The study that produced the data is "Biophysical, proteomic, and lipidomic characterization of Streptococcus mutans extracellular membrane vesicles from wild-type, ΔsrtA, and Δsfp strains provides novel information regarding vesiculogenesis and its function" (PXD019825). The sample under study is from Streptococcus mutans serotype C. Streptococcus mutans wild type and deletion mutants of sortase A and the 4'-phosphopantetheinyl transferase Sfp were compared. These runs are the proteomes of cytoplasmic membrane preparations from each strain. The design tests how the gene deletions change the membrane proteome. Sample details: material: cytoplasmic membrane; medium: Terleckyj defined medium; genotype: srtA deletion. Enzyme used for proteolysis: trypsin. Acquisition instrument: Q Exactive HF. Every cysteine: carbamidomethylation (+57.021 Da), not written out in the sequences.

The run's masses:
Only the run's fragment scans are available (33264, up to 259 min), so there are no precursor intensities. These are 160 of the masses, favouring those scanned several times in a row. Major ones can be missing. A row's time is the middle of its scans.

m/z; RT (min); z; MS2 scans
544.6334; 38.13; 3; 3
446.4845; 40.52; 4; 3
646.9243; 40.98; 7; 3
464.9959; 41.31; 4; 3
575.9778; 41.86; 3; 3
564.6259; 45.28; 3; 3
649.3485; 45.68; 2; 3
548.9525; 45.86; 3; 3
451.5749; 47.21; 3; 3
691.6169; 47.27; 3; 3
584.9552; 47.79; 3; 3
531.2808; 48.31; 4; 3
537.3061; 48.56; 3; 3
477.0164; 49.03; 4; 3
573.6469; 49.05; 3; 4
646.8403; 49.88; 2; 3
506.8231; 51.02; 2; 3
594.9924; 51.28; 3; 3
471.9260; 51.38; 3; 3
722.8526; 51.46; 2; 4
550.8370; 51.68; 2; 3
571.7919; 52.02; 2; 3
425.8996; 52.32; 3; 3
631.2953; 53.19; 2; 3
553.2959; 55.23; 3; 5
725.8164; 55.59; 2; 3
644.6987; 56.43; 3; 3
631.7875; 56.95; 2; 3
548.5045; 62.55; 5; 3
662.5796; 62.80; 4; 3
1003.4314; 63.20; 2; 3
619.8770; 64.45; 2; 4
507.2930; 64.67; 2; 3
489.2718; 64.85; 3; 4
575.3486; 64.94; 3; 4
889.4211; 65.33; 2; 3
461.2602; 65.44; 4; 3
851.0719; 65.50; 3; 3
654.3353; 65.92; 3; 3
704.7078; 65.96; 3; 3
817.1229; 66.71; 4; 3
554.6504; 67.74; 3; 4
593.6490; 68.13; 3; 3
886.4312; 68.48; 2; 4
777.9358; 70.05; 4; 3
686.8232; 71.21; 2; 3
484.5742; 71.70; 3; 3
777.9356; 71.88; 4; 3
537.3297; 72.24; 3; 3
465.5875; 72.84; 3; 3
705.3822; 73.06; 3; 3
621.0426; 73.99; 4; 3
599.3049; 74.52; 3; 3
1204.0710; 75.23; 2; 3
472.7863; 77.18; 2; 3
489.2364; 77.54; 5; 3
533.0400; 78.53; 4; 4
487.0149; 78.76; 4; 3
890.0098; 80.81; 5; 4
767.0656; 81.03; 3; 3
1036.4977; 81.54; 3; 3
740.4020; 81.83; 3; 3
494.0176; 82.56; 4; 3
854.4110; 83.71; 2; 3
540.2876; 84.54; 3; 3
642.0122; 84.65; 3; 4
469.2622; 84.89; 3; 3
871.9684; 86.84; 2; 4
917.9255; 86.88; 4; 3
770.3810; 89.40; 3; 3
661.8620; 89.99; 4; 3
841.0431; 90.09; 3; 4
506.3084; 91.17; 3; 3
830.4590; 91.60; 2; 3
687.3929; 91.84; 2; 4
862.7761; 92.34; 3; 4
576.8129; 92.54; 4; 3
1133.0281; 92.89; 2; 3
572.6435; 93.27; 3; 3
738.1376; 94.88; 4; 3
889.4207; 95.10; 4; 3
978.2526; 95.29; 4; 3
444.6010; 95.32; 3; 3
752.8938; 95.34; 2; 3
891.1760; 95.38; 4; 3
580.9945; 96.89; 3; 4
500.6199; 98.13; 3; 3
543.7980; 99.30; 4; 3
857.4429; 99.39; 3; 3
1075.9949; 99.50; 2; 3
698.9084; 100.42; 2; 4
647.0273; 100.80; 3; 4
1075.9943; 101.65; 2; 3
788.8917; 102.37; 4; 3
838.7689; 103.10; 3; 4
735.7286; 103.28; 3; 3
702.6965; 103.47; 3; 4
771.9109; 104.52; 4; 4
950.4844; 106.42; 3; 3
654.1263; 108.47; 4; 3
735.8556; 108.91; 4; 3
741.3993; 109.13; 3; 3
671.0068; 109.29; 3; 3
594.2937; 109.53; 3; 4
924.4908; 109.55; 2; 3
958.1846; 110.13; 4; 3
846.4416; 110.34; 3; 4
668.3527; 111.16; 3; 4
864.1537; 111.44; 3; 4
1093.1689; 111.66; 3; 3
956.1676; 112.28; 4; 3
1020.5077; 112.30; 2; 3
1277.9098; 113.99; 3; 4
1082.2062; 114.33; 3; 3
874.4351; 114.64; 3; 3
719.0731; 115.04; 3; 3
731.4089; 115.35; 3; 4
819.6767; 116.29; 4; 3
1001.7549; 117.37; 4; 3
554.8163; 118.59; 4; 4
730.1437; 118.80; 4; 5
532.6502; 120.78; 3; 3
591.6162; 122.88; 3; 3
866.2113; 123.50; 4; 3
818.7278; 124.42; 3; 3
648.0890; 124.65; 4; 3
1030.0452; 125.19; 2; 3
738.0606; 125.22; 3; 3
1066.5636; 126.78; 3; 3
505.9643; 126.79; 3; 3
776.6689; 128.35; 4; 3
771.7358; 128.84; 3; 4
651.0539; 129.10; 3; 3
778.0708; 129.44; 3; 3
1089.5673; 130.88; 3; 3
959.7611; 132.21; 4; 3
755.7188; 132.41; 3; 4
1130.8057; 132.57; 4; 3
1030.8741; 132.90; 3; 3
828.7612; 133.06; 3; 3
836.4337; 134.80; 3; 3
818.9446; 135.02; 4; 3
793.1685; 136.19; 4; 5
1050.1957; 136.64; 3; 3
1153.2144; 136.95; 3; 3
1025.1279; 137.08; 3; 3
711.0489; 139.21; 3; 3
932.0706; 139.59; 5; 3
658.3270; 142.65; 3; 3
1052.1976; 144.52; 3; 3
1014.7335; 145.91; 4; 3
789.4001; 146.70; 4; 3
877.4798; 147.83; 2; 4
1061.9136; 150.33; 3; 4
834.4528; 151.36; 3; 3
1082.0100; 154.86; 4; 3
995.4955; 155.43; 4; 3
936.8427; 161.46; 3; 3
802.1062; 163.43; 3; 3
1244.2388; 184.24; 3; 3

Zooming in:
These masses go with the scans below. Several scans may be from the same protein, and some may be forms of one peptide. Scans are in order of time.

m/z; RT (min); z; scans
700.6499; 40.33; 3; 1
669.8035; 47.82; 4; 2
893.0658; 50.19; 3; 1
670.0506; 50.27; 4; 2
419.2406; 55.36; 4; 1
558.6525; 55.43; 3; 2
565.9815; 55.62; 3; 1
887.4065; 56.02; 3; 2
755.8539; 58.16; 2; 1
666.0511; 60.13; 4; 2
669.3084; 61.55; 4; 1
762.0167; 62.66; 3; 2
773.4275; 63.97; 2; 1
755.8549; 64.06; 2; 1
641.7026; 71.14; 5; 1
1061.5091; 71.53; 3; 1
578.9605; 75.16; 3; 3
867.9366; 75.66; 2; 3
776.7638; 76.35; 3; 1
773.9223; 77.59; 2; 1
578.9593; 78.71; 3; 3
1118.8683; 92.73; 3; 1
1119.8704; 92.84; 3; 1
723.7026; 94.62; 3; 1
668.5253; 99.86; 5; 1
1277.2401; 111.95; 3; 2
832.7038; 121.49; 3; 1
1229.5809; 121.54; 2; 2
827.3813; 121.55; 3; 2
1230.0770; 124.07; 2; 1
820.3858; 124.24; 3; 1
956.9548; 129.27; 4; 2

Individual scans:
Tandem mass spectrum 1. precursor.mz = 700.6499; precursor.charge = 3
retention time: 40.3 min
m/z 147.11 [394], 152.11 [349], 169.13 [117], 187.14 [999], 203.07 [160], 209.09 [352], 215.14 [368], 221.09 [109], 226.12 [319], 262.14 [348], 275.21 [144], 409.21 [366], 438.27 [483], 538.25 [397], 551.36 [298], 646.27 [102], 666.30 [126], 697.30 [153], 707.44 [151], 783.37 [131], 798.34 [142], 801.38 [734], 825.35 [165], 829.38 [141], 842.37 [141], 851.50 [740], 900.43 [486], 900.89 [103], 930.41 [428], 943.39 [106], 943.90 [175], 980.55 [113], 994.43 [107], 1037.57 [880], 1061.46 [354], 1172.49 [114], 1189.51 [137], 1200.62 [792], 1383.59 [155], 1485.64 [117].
Peaks accounted for: {"y1": 147.11, "y2": 262.14, "y3": 409.21, "y4": 538.25, "y5": 666.30, "y6": 829.38, "y7": 930.41, "y8": 1061.46, "y9": 1189.51, "y11": 1383.59, "y14^2": 842.37, "y16^2": 943.39, "b2": 215.14, "y9-NH3": 1172.49, "y13-NH3^2": 798.34, "a2": 187.14, "y16^2+i": 943.90}
Peptide: LTSDAQTGHQMTYQEFDK 0.99

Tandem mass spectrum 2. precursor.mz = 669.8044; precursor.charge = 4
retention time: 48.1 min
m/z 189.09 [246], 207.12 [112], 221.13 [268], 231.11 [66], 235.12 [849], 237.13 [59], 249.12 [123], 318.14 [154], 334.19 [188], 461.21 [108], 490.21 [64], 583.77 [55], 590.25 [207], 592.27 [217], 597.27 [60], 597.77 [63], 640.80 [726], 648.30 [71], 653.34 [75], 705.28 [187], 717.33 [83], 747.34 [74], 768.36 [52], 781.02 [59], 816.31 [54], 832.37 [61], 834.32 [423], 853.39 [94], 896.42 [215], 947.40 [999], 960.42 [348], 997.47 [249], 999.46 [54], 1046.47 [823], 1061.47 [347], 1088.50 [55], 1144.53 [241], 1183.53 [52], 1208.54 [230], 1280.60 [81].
Peaks accounted for: {"y4": 461.21, "y5": 590.25, "y6": 705.28, "y7": 834.32, "y8": 947.40, "y9": 1046.47, "y10": 1183.53, "y10^2": 592.27, "y11": 1280.60, "y11^2": 640.80, "y21^3": 781.02, "b2": 189.09, "b14^2": 747.34, "y7-H2O": 816.31, "b3-H2O": 318.14, "int PH-CO": 207.12, "int TF-CO": 221.13, "int TF-H2O": 231.11, "int PH": 235.12, "int HV": 237.13, "int TF": 249.12, "int PHV": 334.19, "int AM(ox)RD": 490.21}
Peptide: STFTGADNIAM(ox)RDPHVIEDENGDR 0.90

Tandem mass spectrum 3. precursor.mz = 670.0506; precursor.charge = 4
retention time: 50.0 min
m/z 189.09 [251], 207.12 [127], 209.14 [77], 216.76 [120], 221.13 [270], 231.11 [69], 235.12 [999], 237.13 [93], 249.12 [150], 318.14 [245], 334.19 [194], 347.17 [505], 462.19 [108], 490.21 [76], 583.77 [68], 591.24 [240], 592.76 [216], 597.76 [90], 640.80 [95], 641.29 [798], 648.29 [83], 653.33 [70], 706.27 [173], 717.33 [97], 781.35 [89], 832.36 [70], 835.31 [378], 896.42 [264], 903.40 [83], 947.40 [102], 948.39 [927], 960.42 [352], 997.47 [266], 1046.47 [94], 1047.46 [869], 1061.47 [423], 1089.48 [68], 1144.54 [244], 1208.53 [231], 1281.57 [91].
Against scan 2, the neutral mass is about 0.98 Da heavier. Shared peaks include scan 2's b2. Shifted by that mass: that scan's y4 to 462.19, y5 to 591.24, y6 to 706.27, y7 to 835.31, y8 to 948.39.
Peaks accounted for: {"y3": 347.17, "y4": 462.19, "y5": 591.24, "y6": 706.27, "y7": 835.31, "y8": 948.39, "y9": 1047.46, "y10^2": 592.76, "y21^3": 781.35, "y23^4": 648.29, "b2": 189.09, "b3-H2O": 318.14, "int PH-CO": 207.12, "int HV-CO": 209.14, "int TF-CO": 221.13, "int TF-H2O": 231.11, "int PH": 235.12, "int HV": 237.13, "int TF": 249.12, "int PHV": 334.19, "int AM(ox)RD": 490.21}
Peptide: STFTGADNIAM(ox)RDPHVIEDEN(deam)GDR 0.90

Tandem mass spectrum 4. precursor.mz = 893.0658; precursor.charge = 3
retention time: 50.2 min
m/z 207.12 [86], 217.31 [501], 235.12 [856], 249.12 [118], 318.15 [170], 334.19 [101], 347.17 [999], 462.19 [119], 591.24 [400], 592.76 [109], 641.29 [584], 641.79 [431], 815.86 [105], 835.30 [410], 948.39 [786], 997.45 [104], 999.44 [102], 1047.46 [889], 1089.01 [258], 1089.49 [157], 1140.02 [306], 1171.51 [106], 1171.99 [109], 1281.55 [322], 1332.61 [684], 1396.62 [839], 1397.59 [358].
Same neutral mass as scan 3, at another charge and at about the same time. Shared peaks include scan 3's y3, y4, y5, y7, y8, y9 and y10^2.
Peaks accounted for: {"y3": 347.17, "y4": 462.19, "y5": 591.24, "y7": 835.30, "y8": 948.39, "y9": 1047.46, "y10^2": 592.76, "y11": 1281.55, "y17^2": 999.44, "y21^2": 1171.51, "b12^2": 641.29, "b13": 1396.62, "b15^2": 815.86, "b3-H2O": 318.15, "b13-CH4SO": 1332.61, "int PH-CO": 207.12, "int PH": 235.12, "int TF": 249.12, "int PHV": 334.19}
Peptide: STFTGADNIAM(ox)RDPHVIEDEN(deam)GDR 0.90

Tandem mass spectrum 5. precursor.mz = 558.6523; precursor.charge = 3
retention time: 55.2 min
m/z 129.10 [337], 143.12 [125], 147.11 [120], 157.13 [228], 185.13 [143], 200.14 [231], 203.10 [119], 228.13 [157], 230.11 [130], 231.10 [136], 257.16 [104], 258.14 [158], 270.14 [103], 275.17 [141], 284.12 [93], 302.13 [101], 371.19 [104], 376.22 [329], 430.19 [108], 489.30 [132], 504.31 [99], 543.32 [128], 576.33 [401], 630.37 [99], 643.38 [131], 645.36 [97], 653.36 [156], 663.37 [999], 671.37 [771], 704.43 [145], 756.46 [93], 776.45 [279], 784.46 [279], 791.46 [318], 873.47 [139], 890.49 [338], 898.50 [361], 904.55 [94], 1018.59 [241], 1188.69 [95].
Peaks accounted for: {"y1": 147.11, "y2": 275.17, "y3": 376.22, "y4": 489.30, "y5": 576.33, "y6": 663.37, "y7": 776.45, "y8": 890.49, "b5": 543.32, "b7": 671.37, "b8": 784.46, "b9": 898.50, "y1-H2O": 129.10, "y2-H2O": 257.16, "y2-NH3": 258.14, "y6-H2O": 645.36, "y8-NH3": 873.47, "b7-H2O": 653.36, "a7": 643.38, "a8": 756.46, "int IA-CO": 157.13, "int IA": 185.13, "int IN-CO": 200.14, "int TE-CO": 203.10, "int IN": 228.13, "int TQ": 230.11, "int TE": 231.10, "int ATE-H2O": 284.12, "int ATE": 302.13, "int EAGI": 371.19}
Peptide: KIATEAGINLSSLTQK 0.99

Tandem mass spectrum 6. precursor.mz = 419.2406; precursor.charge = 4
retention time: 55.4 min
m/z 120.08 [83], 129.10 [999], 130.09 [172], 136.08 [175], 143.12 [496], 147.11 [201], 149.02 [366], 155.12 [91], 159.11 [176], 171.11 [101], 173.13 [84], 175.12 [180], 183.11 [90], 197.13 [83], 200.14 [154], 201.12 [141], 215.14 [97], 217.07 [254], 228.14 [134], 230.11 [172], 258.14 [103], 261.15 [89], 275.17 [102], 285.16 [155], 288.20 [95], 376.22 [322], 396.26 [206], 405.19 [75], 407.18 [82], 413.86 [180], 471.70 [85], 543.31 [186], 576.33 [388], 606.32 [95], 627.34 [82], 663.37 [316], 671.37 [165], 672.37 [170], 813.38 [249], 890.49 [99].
The same neutral mass as scan 5, at another charge and at about the same time. Recurring here: that scan's b5, b7, y1, y2, y3, y5, y6 and y8.
Peaks accounted for: {"y1": 147.11, "y2": 275.17, "y3": 376.22, "y5": 576.33, "y6": 663.37, "y8": 890.49, "b5": 543.31, "b7": 671.37, "y1-H2O": 129.10, "y1-NH3": 130.09, "y2-NH3": 258.14, "b4-H2O": 396.26, "int GIN": 285.16}
Peptide: KIATEAGINLSSLTQK 0.99

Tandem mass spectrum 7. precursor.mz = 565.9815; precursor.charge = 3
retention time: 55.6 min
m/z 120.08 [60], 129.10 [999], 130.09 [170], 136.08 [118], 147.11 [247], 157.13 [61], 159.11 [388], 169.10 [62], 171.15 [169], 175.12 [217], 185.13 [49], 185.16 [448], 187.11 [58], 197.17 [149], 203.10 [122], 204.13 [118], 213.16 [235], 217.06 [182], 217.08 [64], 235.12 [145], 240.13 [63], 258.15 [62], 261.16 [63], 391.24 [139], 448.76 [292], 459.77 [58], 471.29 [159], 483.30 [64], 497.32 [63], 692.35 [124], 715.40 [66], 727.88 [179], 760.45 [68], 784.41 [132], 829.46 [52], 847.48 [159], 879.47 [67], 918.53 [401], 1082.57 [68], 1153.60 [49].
Peaks accounted for: nothing assigned
Peptide: none found

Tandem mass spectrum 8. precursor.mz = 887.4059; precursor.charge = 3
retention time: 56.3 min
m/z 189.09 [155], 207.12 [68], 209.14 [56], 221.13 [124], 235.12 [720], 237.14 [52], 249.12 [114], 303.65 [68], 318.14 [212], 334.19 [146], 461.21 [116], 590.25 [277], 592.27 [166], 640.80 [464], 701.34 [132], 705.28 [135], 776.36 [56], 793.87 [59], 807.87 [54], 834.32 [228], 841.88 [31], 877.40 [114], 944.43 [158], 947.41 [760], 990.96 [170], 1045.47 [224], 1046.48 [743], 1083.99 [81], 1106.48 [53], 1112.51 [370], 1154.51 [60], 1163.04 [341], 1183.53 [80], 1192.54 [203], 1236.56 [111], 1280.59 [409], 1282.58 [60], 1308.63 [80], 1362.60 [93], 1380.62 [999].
Against scan 2, this peptide measures about 15.99 Da lighter. Shared peaks include scan 2's y6, y7, y8, y9, y10, y10^2, y11 and y11^2.
Peaks accounted for: {"y4": 461.21, "y5": 590.25, "y6": 705.28, "y7": 834.32, "y8": 947.41, "y9": 1046.48, "y10": 1183.53, "y10^2": 592.27, "y11": 1280.59, "y11^2": 640.80, "y13^2": 776.36, "y14^2": 841.88, "y15^2": 877.40, "y17^2": 990.96, "y19^2": 1083.99, "y20^2": 1112.51, "y21^2": 1163.04, "y22^2": 1236.56, "b2": 189.09, "b13": 1380.62, "b15^2": 807.87, "y21-NH3^2": 1154.51, "b3-H2O": 318.14, "b13-H2O": 1362.60, "int PH-CO": 207.12, "int HV-CO": 209.14, "int TF-CO": 221.13, "int PH": 235.12, "int HV": 237.14, "int TF": 249.12, "int PHV": 334.19}
Peptide: STFTGADNIAMRDPHVIEDENGDR 0.99

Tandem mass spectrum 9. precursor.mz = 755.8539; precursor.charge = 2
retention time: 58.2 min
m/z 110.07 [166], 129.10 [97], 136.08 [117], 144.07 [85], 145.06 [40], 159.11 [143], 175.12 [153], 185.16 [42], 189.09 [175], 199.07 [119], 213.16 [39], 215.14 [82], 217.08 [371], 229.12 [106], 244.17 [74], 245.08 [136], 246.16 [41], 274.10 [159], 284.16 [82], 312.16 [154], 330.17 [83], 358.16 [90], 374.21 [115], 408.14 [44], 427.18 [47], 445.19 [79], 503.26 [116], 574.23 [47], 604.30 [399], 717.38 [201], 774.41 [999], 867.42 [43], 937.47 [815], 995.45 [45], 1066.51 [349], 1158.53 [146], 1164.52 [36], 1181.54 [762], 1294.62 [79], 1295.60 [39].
Peaks accounted for: {"y1": 175.12, "y2": 246.16, "y3": 374.21, "y4": 503.26, "y5": 604.30, "y6": 717.38, "y7": 774.41, "y8": 937.47, "y9": 1066.51, "y10": 1181.54, "y11": 1294.62, "b2": 217.08, "b3": 330.17, "b4": 445.19, "b5": 574.23, "y10-NH3": 1164.52, "b2-H2O": 199.07, "b3-H2O": 312.16, "b4-H2O": 427.18, "a2": 189.09, "int TI": 215.14, "int ID": 229.12, "int DE": 245.08, "int IDE": 358.16, "Y immonium": 136.08}
Peptide: N(deam)TIDEYGLTEQAR 0.98

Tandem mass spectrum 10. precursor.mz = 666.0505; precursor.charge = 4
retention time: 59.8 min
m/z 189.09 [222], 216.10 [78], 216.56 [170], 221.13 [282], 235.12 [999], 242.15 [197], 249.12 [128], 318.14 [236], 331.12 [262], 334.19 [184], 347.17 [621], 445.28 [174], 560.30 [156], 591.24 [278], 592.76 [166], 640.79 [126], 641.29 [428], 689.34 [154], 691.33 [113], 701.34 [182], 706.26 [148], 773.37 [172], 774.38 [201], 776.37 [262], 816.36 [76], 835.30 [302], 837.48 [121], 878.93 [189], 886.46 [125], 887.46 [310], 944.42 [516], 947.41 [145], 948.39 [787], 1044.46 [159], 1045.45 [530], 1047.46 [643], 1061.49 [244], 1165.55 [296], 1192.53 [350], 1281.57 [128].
Against scan 8, the neutral mass is about 0.98 Da heavier. Recurring here: that scan's b2. Moved by the same mass: that scan's y5 to 591.24, y6 to 706.26, y7 to 835.30, y8 to 948.39, y9 to 1047.46.
Peaks accounted for: {"y3": 347.17, "y5": 591.24, "y6": 706.26, "y7": 835.30, "y8": 948.39, "y9": 1047.46, "y10^2": 592.76, "y11": 1281.57, "y11^2": 641.29, "b2": 189.09, "b3-H2O": 318.14, "int PHV": 334.19}
Peptide: STFTGADNIAMRDPHVIEDEN(deam)GDR 0.90

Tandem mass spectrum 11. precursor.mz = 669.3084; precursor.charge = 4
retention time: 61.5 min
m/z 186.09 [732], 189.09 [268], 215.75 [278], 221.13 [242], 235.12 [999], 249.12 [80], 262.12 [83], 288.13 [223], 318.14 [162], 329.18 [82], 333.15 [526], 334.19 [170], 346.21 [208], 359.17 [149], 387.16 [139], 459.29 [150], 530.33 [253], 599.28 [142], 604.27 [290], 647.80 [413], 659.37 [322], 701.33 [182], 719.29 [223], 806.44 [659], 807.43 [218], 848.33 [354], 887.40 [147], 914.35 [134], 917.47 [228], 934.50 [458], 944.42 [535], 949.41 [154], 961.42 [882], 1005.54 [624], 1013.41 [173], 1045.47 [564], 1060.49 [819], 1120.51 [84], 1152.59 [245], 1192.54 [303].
Peaks accounted for: {"y5": 604.27, "y6": 719.29, "y7": 848.33, "y8": 961.42, "y9": 1060.49, "y10^2": 599.28, "y11^2": 647.80, "b2": 189.09, "b3-H2O": 318.14, "int PHV": 334.19}
Peptide: STFTGADNIAMRDPHVIEDE(me)NGDR 0.25 or STFTGADNIAMRDPHVIEDENGD(me)R 0.10
Localization is not certain.

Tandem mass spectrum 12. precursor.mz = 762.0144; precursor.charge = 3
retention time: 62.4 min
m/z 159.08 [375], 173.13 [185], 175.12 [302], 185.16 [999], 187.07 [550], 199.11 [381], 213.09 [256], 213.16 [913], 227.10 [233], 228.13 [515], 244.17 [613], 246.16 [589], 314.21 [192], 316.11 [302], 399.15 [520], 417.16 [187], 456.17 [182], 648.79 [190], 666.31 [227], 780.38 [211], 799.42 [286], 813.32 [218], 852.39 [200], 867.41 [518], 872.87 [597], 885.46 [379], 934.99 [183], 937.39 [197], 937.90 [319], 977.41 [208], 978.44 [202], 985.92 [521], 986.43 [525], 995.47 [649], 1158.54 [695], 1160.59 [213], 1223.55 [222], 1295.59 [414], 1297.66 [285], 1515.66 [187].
Peaks accounted for: {"y1": 175.12, "y5": 780.38, "y6": 867.41, "y7": 995.47, "y8": 1158.54, "y9": 1295.59, "y11": 1515.66, "y14^2": 872.87, "y15^2": 937.39, "y16^2": 985.92, "b2": 213.16, "b3": 314.21, "y7-NH3": 978.44, "y16-NH3^2": 977.41, "a2": 185.16, "int EG-CO": 159.08, "int EG": 187.07, "int TP": 199.11, "int PE": 227.10, "int PEGGD": 456.17, "y15^2+i": 937.90}
Peptide: VLTPEGGDGYHYQSYQQWR 0.90

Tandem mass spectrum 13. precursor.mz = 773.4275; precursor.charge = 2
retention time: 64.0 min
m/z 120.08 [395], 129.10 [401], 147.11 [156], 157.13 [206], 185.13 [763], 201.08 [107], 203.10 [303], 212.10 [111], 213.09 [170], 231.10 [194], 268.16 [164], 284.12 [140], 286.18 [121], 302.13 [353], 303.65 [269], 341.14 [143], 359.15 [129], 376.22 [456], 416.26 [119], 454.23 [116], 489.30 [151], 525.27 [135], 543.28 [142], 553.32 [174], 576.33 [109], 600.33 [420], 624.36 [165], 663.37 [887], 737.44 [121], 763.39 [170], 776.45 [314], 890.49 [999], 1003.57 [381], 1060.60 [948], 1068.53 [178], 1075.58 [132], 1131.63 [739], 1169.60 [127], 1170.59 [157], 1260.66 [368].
Relative to scan 6, the neutral mass is about 128.09 Da lighter. The peaks in common include scan 6's y1, y3, y5, y6 and y8. Moved by the same mass: that scan's b7 to 543.28 (b6 here).
Peaks accounted for: {"y1": 147.11, "y3": 376.22, "y4": 489.30, "y5": 576.33, "y6": 663.37, "y7": 776.45, "y8": 890.49, "y9": 1003.57, "y10": 1060.60, "y11": 1131.63, "y12": 1260.66, "b2": 185.13, "b3": 286.18, "b6": 543.28, "y1-H2O": 129.10, "b3-H2O": 268.16, "b6-H2O": 525.27, "a2": 157.13, "int TE-CO": 203.10, "int TE-H2O": 213.09, "int TE": 231.10, "int ATE-H2O": 284.12, "int ATE": 302.13}
Peptide: IATEAGINLSSLTQK 0.99
Probably mixed in: QTEIAQIYPDIQK, 2+, precursor 773.91. Ions: b3 359.15, y5 600.33, y6 763.39, y9 1075.58

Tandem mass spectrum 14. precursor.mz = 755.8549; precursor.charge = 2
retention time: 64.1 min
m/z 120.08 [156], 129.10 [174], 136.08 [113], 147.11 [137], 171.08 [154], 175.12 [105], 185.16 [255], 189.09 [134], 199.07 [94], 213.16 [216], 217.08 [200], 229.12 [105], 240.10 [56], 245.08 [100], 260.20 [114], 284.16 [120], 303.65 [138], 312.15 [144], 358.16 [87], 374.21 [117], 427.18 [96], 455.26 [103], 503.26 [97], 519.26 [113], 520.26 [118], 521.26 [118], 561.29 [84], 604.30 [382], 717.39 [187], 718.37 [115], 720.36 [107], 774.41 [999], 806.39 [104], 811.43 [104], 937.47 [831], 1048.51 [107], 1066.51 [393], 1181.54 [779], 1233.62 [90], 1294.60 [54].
Same precursor as scan 9, but 6 min later. Shared peaks include scan 9's y3, y4, y5, y6, y7, y8, y9 and y10.
Peaks accounted for: {"y1": 175.12, "y3": 374.21, "y4": 503.26, "y5": 604.30, "y6": 717.39, "y7": 774.41, "y8": 937.47, "y9": 1066.51, "y10": 1181.54, "b2": 217.08, "y9-H2O": 1048.51, "b2-H2O": 199.07, "b3-H2O": 312.15, "b4-H2O": 427.18, "a2": 189.09, "int ID": 229.12, "int DE": 245.08, "int IDE": 358.16, "Y immonium": 136.08}
Peptide: N(deam)TIDEYGLTEQAR 0.98

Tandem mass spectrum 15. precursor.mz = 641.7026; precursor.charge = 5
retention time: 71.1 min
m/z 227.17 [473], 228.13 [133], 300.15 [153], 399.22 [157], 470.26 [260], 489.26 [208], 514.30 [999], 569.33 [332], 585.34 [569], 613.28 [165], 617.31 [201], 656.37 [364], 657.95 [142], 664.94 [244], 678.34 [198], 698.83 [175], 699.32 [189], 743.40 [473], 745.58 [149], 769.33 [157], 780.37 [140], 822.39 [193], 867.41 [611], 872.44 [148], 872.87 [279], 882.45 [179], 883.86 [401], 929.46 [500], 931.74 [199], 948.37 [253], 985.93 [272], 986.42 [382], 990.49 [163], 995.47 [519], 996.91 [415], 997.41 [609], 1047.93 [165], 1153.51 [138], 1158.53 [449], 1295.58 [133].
Compared with scan 12, the neutral mass is about 920.46 Da heavier. Shared peaks include scan 12's y5, y6, y7, y8, y9 and y14^2.
Peaks accounted for: {"y3": 489.26, "y4": 617.31, "y5": 780.37, "y6": 867.41, "y7": 995.47, "y8": 1158.53, "y9": 1295.58, "y14^2": 872.87, "y15^2": 948.37, "y16^2": 996.91, "y16^3": 664.94, "y19^2": 1153.51, "b2": 227.17, "b8-NH3": 882.45, "y16^2+i": 997.41}
Peptide: ILSVENDKVLTPEGGDGYHYQSYQQWR with a sodium ion in place of a proton (+21.982 Da) (unlocalised) 0.90

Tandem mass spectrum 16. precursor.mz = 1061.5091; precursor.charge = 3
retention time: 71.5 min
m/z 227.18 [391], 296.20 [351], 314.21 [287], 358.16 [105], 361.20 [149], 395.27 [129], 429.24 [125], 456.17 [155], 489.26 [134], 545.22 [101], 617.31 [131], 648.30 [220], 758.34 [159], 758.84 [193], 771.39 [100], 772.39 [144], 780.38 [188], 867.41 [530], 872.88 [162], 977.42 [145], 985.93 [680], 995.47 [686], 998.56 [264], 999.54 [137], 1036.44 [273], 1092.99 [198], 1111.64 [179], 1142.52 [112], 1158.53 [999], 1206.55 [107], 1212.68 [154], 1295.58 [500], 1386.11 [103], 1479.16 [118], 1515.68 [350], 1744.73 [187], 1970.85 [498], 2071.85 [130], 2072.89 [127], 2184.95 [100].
Against scan 15, this peptide measures about 21.97 Da lighter. Recurring here: scan 15's y3, y4, y5, y6, y7, y8, y9 and y14^2. Moved by the same mass, divided by the ion's charge: that scan's y16^2 to 985.93, y19^2 to 1142.52.
Peaks accounted for: {"y2": 361.20, "y3": 489.26, "y4": 617.31, "y5": 780.38, "y6": 867.41, "y7": 995.47, "y8": 1158.53, "y9": 1295.58, "y9^2": 648.30, "y11": 1515.68, "y11^2": 758.34, "y14": 1744.73, "y14^2": 872.88, "y16": 1970.85, "y16^2": 985.93, "y17^2": 1036.44, "y18": 2184.95, "y18^2": 1092.99, "y19^2": 1142.52, "y20^2": 1206.55, "b2": 227.18, "b3": 314.21, "b7": 771.39, "b9": 998.56, "b10": 1111.64, "b11": 1212.68, "y16-NH3^2": 977.42, "b3-H2O": 296.20, "b4-H2O": 395.27, "int LSVE": 429.24, "int PEGGD": 456.17, "y11^2+i": 758.84}
Peptide: ILSVENDKVLTPEGGDGYHYQSYQQWR 0.99

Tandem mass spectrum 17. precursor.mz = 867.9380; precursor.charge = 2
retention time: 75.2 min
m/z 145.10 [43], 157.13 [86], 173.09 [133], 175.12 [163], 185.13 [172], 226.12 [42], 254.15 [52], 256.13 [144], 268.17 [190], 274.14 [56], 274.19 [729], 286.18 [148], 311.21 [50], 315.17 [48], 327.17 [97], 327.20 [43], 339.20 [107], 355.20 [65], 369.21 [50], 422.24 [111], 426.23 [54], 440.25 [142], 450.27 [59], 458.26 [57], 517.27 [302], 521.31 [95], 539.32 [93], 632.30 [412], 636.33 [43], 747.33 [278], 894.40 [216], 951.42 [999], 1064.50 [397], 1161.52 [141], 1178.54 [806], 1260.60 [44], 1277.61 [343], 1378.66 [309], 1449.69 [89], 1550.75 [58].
Peaks accounted for: {"y1": 175.12, "y2": 274.19, "y4": 517.27, "y5": 632.30, "y6": 747.33, "y7": 894.40, "y8": 951.42, "y9": 1064.50, "y10": 1178.54, "y11": 1277.61, "y12": 1378.66, "y13": 1449.69, "y14": 1550.75, "b2": 185.13, "b3": 286.18, "b5": 458.26, "y10-NH3": 1161.52, "b3-H2O": 268.17, "b4-H2O": 339.20, "b5-H2O": 440.25, "b6-H2O": 539.32, "a2": 157.13, "int AT-CO": 145.10, "int AT": 173.09, "int TAT-H2O": 256.13, "int TAT": 274.14, "int TVN": 315.17, "int VNL": 327.20}
Peptide: LATATVNLGFDDQDVR 0.99

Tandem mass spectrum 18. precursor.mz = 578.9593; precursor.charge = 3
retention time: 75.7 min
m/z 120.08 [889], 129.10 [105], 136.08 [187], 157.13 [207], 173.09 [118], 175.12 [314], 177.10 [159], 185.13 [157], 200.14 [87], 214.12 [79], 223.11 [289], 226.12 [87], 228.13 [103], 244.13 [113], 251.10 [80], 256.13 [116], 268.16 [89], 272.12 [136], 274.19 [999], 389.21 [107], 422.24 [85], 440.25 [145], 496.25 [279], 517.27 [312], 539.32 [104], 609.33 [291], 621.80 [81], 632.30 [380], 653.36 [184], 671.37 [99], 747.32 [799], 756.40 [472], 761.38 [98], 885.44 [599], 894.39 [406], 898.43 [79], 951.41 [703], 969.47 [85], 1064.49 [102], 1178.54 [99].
The same neutral mass as scan 17, at another charge. Shared peaks include scan 17's y1, y2, y4, y5, y6, y7, y8 and y10.
Peaks accounted for: {"y1": 175.12, "y2": 274.19, "y3": 389.21, "y4": 517.27, "y5": 632.30, "y6": 747.32, "y7": 894.39, "y8": 951.41, "y10": 1178.54, "b2": 185.13, "b7": 671.37, "b3-H2O": 268.16, "b5-H2O": 440.25, "b6-H2O": 539.32, "b7-H2O": 653.36, "a2": 157.13, "int AT": 173.09, "int NL-CO": 200.14, "int VN": 214.12, "int ATA-H2O": 226.12, "int NL": 228.13, "int ATA": 244.13, "F immonium": 120.08}
Peptide: LATATVNLGFDDQDVR 0.99

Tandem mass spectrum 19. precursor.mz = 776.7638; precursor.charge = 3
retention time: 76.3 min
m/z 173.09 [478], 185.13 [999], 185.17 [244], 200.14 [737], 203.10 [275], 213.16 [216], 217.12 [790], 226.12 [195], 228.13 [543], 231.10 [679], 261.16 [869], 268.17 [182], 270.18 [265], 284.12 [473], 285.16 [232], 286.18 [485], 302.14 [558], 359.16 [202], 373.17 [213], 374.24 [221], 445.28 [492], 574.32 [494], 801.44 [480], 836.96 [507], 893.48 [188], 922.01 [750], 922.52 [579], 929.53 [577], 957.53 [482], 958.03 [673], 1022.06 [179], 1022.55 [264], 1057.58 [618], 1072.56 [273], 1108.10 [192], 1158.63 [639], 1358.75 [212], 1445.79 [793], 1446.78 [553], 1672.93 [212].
Compared with scan 13, this peptide measures about 782.43 Da heavier. Shared peaks include that scan's b2 and b3. Shifted by that mass: scan 13's y1 to 929.53 (y8 here), y3 to 1158.63 (y10 here), y5 to 1358.75 (y12 here), y6 to 1445.79 (y13 here), y8 to 1672.93 (y15 here).
Peaks accounted for: {"y2": 261.16, "y3": 374.24, "y4": 445.28, "y5": 574.32, "y7": 801.44, "y8": 929.53, "y9": 1057.58, "y10": 1158.63, "y12": 1358.75, "y13": 1445.79, "y15": 1672.93, "y15^2": 836.96, "y17^2": 922.01, "y18^2": 957.53, "y19^2": 1022.06, "y21^2": 1108.10, "b2": 185.13, "b3": 286.18, "b3-H2O": 268.17, "int AT": 173.09, "int IN-CO": 200.14, "int TE-CO": 203.10, "int IN": 228.13, "int TE": 231.10, "int ATE-H2O": 284.12, "int GIN": 285.16, "int ATE": 302.14, "int TEAG": 359.16, "y18^2+i": 958.03, "y19^2+i": 1022.55}
Peptide: IATEAGINLSSLTQKQVEALNK 0.99

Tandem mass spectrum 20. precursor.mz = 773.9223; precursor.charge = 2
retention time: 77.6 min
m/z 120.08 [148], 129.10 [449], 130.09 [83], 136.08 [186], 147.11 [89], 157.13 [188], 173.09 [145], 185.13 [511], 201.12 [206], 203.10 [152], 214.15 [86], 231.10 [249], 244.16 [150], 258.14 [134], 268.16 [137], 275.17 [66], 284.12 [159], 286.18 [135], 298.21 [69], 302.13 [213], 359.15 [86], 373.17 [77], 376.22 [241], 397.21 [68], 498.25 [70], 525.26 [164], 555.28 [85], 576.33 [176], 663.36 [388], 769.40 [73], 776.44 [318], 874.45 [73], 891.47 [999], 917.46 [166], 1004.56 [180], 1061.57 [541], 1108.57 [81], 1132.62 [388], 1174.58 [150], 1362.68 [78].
Relative to scan 13, the neutral mass is about 0.99 Da heavier. Shared peaks include that scan's b2, b3, y1, y3, y5, y6 and y7. Moved by the same mass: scan 13's y8 to 891.47, y9 to 1004.56, y10 to 1061.57, y11 to 1132.62.
Peaks accounted for: {"y1": 147.11, "y2": 275.17, "y3": 376.22, "y5": 576.33, "y6": 663.36, "y7": 776.44, "y8": 891.47, "y9": 1004.56, "y10": 1061.57, "y11": 1132.62, "b2": 185.13, "b3": 286.18, "y1-H2O": 129.10, "y1-NH3": 130.09, "y2-NH3": 258.14, "y8-NH3": 874.45, "b3-H2O": 268.16, "b4-H2O": 397.21, "b6-H2O": 525.26, "a2": 157.13, "int AT": 173.09, "int LS": 201.12, "int TE-CO": 203.10, "int TE": 231.10, "int ATE-H2O": 284.12, "int ATE": 302.13, "int TEAG": 359.15, "int ATEA": 373.17}
Peptide: IATEAGIN(deam)LSSLTQK 0.99

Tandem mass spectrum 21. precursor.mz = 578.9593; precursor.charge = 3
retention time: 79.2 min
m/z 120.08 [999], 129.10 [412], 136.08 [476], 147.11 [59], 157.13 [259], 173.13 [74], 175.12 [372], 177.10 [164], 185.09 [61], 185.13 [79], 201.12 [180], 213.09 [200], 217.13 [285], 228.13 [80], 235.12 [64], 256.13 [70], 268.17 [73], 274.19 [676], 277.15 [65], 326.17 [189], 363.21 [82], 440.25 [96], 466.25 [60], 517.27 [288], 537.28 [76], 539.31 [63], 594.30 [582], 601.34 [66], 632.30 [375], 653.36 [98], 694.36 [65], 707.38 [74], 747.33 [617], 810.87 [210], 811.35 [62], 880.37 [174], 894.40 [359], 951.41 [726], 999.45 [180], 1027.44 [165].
Same precursor as scan 18, but 4 min later. Recurring here: scan 18's b2, y1, y2, y4, y5, y6, y7 and y8.
Peaks accounted for: {"y1": 175.12, "y2": 274.19, "y4": 517.27, "y5": 632.30, "y6": 747.33, "y7": 894.40, "y8": 951.41, "b2": 185.13, "b3-H2O": 268.17, "b5-H2O": 440.25, "b6-H2O": 539.31, "b7-H2O": 653.36, "a2": 157.13, "int TV-CO": 173.13, "int TV": 201.12, "int NL": 228.13, "F immonium": 120.08}
Peptide: LATATVNLGFDDQDVR 0.99

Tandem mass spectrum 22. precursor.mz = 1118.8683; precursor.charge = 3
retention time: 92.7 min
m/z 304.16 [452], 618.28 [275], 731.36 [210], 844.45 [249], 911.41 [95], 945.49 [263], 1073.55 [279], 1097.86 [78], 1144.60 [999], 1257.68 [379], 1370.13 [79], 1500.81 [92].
Peaks accounted for: {"y2": 304.16, "y5": 618.28, "y6": 731.36, "y7": 844.45, "y8": 945.49, "y9": 1073.55, "y10": 1144.60, "y11": 1257.68, "y13": 1500.81, "y23^2": 1370.13, "b9": 911.41}
Peptide: LTSDAQTGHQM(ox)TYQEFDKIAQTLIAQDER 0.90

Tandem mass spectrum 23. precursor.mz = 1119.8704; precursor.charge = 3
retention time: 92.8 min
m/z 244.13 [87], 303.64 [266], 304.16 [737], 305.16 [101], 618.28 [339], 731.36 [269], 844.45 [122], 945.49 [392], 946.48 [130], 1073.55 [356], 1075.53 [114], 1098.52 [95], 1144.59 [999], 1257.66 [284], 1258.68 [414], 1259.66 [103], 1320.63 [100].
Peaks accounted for: {"y2": 304.16, "y5": 618.28, "y6": 731.36, "y7": 844.45, "y8": 945.49, "y9": 1073.55, "y10": 1144.59, "y11": 1257.66}
Peptide: LTSDAQTGHQM(ox)TYQEFDKIAQTLIAQDER at M+3 0.85

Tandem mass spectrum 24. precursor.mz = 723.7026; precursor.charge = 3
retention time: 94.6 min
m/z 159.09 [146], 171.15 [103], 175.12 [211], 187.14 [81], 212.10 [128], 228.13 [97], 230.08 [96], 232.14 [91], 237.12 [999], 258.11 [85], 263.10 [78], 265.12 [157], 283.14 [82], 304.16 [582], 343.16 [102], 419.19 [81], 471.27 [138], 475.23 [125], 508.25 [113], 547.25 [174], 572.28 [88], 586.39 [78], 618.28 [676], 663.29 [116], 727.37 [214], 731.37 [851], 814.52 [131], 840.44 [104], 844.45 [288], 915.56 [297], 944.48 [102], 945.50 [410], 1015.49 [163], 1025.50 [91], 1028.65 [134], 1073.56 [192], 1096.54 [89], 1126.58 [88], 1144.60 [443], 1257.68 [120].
Compared with scan 22, this peptide measures about 1185.50 Da lighter. Recurring here: that scan's y2, y5, y6, y7, y8, y9, y10 and y11.
Peaks accounted for: {"y1": 175.12, "y2": 304.16, "y3": 419.19, "y4": 547.25, "y5": 618.28, "y6": 731.37, "y7": 844.45, "y8": 945.50, "y9": 1073.56, "y10": 1144.60, "y11": 1257.68, "b2": 265.12, "b8": 1025.50, "b9": 1096.54, "y10-H2O": 1126.58, "y16-NH3^2": 944.48, "a2": 237.12, "int QE": 258.11, "int FD": 263.10}
Peptide: TYQEFDKIAQTLIAQDER 0.99

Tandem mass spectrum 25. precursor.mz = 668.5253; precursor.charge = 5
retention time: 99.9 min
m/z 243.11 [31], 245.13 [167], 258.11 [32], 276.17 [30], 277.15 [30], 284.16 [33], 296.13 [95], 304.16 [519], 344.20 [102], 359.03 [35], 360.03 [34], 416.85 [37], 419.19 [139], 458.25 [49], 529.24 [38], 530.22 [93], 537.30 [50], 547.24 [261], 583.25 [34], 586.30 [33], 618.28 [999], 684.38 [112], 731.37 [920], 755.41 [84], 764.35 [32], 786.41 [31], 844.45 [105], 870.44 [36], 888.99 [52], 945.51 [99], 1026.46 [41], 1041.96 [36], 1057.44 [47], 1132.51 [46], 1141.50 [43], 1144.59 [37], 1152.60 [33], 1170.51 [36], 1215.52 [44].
Compared with scan 22, the neutral mass is about 15.99 Da lighter. Recurring here: that scan's y2, y5, y6, y7, y8 and y10.
Peaks accounted for: {"y2": 304.16, "y3": 419.19, "y4": 547.24, "y5": 618.28, "y6": 731.37, "y7": 844.45, "y8": 945.51, "y10": 1144.59, "b11": 1170.51, "y4-H2O": 529.24, "y4-NH3": 530.22, "y12-H2O^2": 684.38, "b3-H2O": 284.16, "int QE": 258.11}
Peptide: LTSDAQTGHQMTYQEFDKIAQTLIAQDER 0.90

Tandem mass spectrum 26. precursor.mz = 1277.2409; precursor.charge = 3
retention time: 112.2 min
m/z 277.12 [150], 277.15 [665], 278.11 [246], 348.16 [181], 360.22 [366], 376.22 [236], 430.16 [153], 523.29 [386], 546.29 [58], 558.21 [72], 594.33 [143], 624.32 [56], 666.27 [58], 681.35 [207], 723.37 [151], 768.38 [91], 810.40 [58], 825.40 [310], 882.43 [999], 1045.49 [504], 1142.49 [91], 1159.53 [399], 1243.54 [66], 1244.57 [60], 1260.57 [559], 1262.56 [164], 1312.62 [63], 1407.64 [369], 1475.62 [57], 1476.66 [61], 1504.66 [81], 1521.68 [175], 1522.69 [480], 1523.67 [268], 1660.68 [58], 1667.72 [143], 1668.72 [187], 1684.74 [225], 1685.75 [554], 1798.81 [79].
Peaks accounted for: {"y3": 360.22, "y5": 594.33, "y6": 681.35, "y7": 768.38, "y8": 825.40, "y9": 882.43, "y10": 1045.49, "y11": 1159.53, "y12": 1260.57, "y13": 1407.64, "y14": 1521.68, "y15": 1684.74, "b2": 277.15, "b3": 376.22, "b4": 523.29, "b6": 723.37, "b7": 810.40, "b12": 1312.62, "y11-NH3": 1142.49, "y12-NH3": 1243.54, "y14-NH3": 1504.66, "y15-NH3": 1667.72, "int FE": 277.12, "int NY": 278.11, "int FEA": 348.16, "int QGED": 430.16, "y15-NH3+i": 1668.72}
Peptide: YLVFEASTGTENYQGEDQIYNFTNYGGSSAYNVK 0.99

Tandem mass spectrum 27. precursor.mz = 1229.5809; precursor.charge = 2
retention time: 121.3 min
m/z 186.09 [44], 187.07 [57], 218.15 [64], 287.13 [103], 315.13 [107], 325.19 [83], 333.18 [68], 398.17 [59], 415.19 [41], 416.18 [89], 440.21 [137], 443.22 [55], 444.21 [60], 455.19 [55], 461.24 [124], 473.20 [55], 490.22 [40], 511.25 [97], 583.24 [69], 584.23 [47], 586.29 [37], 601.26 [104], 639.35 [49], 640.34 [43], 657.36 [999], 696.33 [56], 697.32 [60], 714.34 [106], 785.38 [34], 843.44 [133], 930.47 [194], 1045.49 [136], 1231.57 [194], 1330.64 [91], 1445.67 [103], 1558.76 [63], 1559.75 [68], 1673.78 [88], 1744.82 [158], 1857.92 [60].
Peaks accounted for: {"y2": 218.15, "y3": 333.18, "y4": 461.24, "y6": 657.36, "y7": 843.44, "y8": 930.47, "y9": 1045.49, "y10": 1231.57, "y11": 1330.64, "y12": 1445.67, "y13": 1558.76, "y14": 1673.78, "y15": 1744.82, "y16": 1857.92, "b2": 187.07, "b3": 315.13, "b4": 416.18, "b5": 473.20, "b6": 601.26, "b7": 714.34, "b8": 785.38, "y4-H2O": 443.22, "y4-NH3": 444.21, "y6-H2O": 639.35, "y6-NH3": 640.34, "b4-H2O": 398.17, "b5-H2O": 455.19, "b6-H2O": 583.24, "b6-NH3": 584.23, "b7-H2O": 696.33, "b7-NH3": 697.32, "a3": 287.13, "int GQ": 186.09, "int PVQ": 325.19, "int PVQD": 440.21, "int PVQDA": 511.25, "y13+i": 1559.75}
Peptide: DAQTGQIADLDVWDSWPVQDAK 0.99

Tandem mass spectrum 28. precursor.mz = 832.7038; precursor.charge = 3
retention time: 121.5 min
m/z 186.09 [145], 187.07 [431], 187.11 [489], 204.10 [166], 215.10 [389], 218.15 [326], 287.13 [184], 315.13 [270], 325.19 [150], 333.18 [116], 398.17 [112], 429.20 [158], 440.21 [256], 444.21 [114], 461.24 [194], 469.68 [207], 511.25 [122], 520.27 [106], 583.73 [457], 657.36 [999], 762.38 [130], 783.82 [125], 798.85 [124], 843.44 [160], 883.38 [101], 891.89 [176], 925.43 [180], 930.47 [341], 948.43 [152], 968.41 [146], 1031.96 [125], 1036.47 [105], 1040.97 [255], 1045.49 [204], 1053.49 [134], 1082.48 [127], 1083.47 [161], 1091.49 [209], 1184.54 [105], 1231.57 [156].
Relative to scan 27, the neutral mass is about 37.94 Da heavier. Recurring here: that scan's y2, y3, y4, y6, y7, y8, y9 and y10.
Peaks accounted for: {"y2": 218.15, "y3": 333.18, "y4": 461.24, "y6": 657.36, "y7": 843.44, "y8": 930.47, "y9": 1045.49, "y10": 1231.57, "y15^2": 891.89, "y16^2": 948.43, "y18^2": 1040.97, "y19^2": 1091.49, "b2": 187.07, "b3": 315.13, "y4-NH3": 444.21, "y15-NH3^2": 883.38, "y18-H2O^2": 1031.96, "y19-H2O^2": 1082.48, "b4-H2O": 398.17, "a3": 287.13, "int GQ": 186.09, "int DV-CO": 187.11, "int DV": 215.10, "int PVQ": 325.19, "int PVQD": 440.21, "int PVQDA": 511.25}
Peptide: DAQTGQIADLDVWDSWPVQDAK, carrying a calcium ion in place of two protons (+37.947 Da) at an undetermined site 0.90

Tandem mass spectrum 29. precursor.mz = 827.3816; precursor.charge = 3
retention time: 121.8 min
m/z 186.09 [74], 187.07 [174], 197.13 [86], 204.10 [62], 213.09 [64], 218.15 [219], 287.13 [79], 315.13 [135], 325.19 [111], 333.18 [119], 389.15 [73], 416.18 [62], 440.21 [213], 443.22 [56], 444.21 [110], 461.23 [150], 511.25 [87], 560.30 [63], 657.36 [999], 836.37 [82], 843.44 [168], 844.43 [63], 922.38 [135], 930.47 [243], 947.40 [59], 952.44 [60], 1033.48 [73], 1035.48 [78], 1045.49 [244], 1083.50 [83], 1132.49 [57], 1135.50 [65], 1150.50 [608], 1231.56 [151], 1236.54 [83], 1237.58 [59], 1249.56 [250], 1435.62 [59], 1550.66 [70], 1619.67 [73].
Peaks accounted for: nothing assigned
Peptide: no reliable match

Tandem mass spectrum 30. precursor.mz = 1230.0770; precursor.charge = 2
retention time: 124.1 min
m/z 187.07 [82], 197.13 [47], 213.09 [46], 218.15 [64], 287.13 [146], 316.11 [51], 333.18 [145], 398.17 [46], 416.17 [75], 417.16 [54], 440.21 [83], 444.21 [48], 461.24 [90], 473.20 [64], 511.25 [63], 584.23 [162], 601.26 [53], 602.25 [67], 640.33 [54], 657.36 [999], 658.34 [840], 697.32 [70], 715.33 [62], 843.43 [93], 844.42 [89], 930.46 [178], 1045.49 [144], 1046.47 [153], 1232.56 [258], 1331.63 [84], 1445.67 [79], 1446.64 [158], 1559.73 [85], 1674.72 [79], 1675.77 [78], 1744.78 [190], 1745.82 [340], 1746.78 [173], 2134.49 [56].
Peaks accounted for: nothing assigned
Peptide: not identified

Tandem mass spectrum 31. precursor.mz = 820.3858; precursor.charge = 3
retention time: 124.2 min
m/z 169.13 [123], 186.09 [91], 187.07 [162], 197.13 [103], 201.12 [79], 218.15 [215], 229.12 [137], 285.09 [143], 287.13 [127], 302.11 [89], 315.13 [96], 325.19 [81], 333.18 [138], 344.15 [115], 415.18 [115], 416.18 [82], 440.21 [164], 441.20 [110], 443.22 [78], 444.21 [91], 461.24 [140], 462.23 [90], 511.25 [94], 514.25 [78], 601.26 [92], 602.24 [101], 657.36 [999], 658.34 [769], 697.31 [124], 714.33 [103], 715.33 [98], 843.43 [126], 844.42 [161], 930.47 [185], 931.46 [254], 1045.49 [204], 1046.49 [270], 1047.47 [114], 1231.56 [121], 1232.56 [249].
Peaks accounted for: {"y2": 218.15, "y3": 333.18, "y4": 461.24, "y6": 657.36, "y7": 843.43, "y8": 930.47, "y9": 1045.49, "y10": 1231.56, "b2": 187.07, "b3": 315.13, "b4": 416.18, "b6": 601.26, "b7": 714.33, "y2-NH3": 201.12, "y4-H2O": 443.22, "y4-NH3": 444.21, "y9-H2O^2": 514.25, "b7-NH3": 697.31, "a3": 287.13, "int PV-CO": 169.13, "int GQ": 186.09, "int PV": 197.13, "int DL": 229.12, "int WD": 302.11, "int PVQ": 325.19, "int DLD": 344.15, "int ADLD": 415.18, "int PVQD": 440.21, "int PVQDA": 511.25}
Peptide: DAQTGQIADLDVWDSWPVQDAK at M+1 0.70 or DAQTGQ(deam)IADLDVWDSWPVQDAK 0.15
Either deamidation, or the instrument picked a heavier isotope.

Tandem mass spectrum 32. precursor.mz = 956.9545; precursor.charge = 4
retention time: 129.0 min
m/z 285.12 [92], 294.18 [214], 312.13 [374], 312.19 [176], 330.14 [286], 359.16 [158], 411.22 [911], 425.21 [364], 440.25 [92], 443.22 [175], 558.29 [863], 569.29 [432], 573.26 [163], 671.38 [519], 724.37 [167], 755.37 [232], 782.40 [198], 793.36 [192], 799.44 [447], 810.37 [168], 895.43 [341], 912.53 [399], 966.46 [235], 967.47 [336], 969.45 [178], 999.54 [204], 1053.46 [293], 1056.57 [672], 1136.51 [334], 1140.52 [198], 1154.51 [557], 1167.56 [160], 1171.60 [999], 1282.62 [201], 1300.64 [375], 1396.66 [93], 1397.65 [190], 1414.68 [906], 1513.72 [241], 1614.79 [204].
Peaks accounted for: {"y3": 411.22, "y4": 558.29, "y5": 671.38, "y6": 799.44, "y7": 912.53, "y8": 999.54, "y9": 1056.57, "y10": 1171.60, "y11": 1300.64, "y12": 1414.68, "y14": 1614.79, "b4": 330.14, "b5": 443.22, "b8": 810.37, "b10": 1053.46, "b11": 1154.51, "y6-NH3": 782.40, "y11-H2O": 1282.62, "y12-H2O": 1396.66, "y12-NH3": 1397.65, "b4-H2O": 312.13, "b5-H2O": 425.21, "b6-NH3": 573.26, "b8-NH3": 793.36, "b11-H2O": 1136.51, "int TPL-H2O": 294.18, "int TPL": 312.19, "int TQE": 359.16, "int PLTQ": 440.25, "int PLTQE": 569.29, "int PLTQEW": 755.37}
Peptide: NAGSIFGYNETPLTQEWSGSATVNEDGSLQLFYTK 0.90

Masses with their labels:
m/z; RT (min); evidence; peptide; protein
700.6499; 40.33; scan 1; LTSDAQTGHQMTYQEFDK; ftf
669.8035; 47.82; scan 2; STFTGADNIAM(ox)RDPHVIEDENGDR; ftf
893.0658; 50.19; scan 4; STFTGADNIAM(ox)RDPHVIEDEN(deam)GDR; ftf
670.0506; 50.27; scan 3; STFTGADNIAM(ox)RDPHVIEDEN(deam)GDR; ftf
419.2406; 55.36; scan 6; KIATEAGINLSSLTQK; ftf
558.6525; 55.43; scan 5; KIATEAGINLSSLTQK; ftf
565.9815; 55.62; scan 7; no label; -
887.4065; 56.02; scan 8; STFTGADNIAMRDPHVIEDENGDR; ftf
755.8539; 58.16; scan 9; N(deam)TIDEYGLTEQAR; ftf
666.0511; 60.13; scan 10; STFTGADNIAMRDPHVIEDEN(deam)GDR; ftf
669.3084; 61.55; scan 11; STFTGADNIAMRDPHVIEDE(me)NGDR (only a guess); ftf, if the peptide is right
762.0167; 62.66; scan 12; VLTPEGGDGYHYQSYQQWR; ftf
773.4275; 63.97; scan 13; IATEAGINLSSLTQK; ftf
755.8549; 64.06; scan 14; N(deam)TIDEYGLTEQAR; ftf
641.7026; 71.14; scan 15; ILSVENDKVLTPEGGDGYHYQSYQQWR with a sodium ion in place of a proton (+21.982 Da); the site is not settled; ftf
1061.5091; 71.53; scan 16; ILSVENDKVLTPEGGDGYHYQSYQQWR; ftf
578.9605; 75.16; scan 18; LATATVNLGFDDQDVR; ftf
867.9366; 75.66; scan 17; LATATVNLGFDDQDVR; ftf
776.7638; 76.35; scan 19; IATEAGINLSSLTQKQVEALNK; ftf
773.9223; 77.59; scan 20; IATEAGIN(deam)LSSLTQK; ftf
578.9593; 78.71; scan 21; LATATVNLGFDDQDVR; ftf
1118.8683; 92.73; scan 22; LTSDAQTGHQM(ox)TYQEFDKIAQTLIAQDER; ftf
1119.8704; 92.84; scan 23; LTSDAQTGHQM(ox)TYQEFDKIAQTLIAQDER at M+3; ftf
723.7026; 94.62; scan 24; TYQEFDKIAQTLIAQDER; ftf
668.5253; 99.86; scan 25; LTSDAQTGHQMTYQEFDKIAQTLIAQDER; ftf
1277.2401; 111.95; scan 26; YLVFEASTGTENYQGEDQIYNFTNYGGSSAYNVK; ftf
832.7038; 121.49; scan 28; DAQTGQIADLDVWDSWPVQDAK + a calcium ion in place of two protons (+37.947 Da) (site open); ftf
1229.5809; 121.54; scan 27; DAQTGQIADLDVWDSWPVQDAK; ftf
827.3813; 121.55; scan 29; no label; -
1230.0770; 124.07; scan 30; no label; -
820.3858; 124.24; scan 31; DAQTGQIADLDVWDSWPVQDAK at M+1 (uncertain); ftf
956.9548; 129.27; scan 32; NAGSIFGYNETPLTQEWSGSATVNEDGSLQLFYTK; ftf

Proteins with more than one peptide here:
- Scans 1, 2, 3, 4, 5, 6, 8, 9, 10, 12, 13, 14, 15, 16, 17, 18, 19, 20, 21, 22, 23, 24, 25, 26, 27, 28, 31 and 32: 14 peptides of Levansucrase (ftf, P11701). These scans cover residues 146-181, 184-212, 233-254, 298-332 and 345-445 of its 795 residues. Scan 11 may belong here too.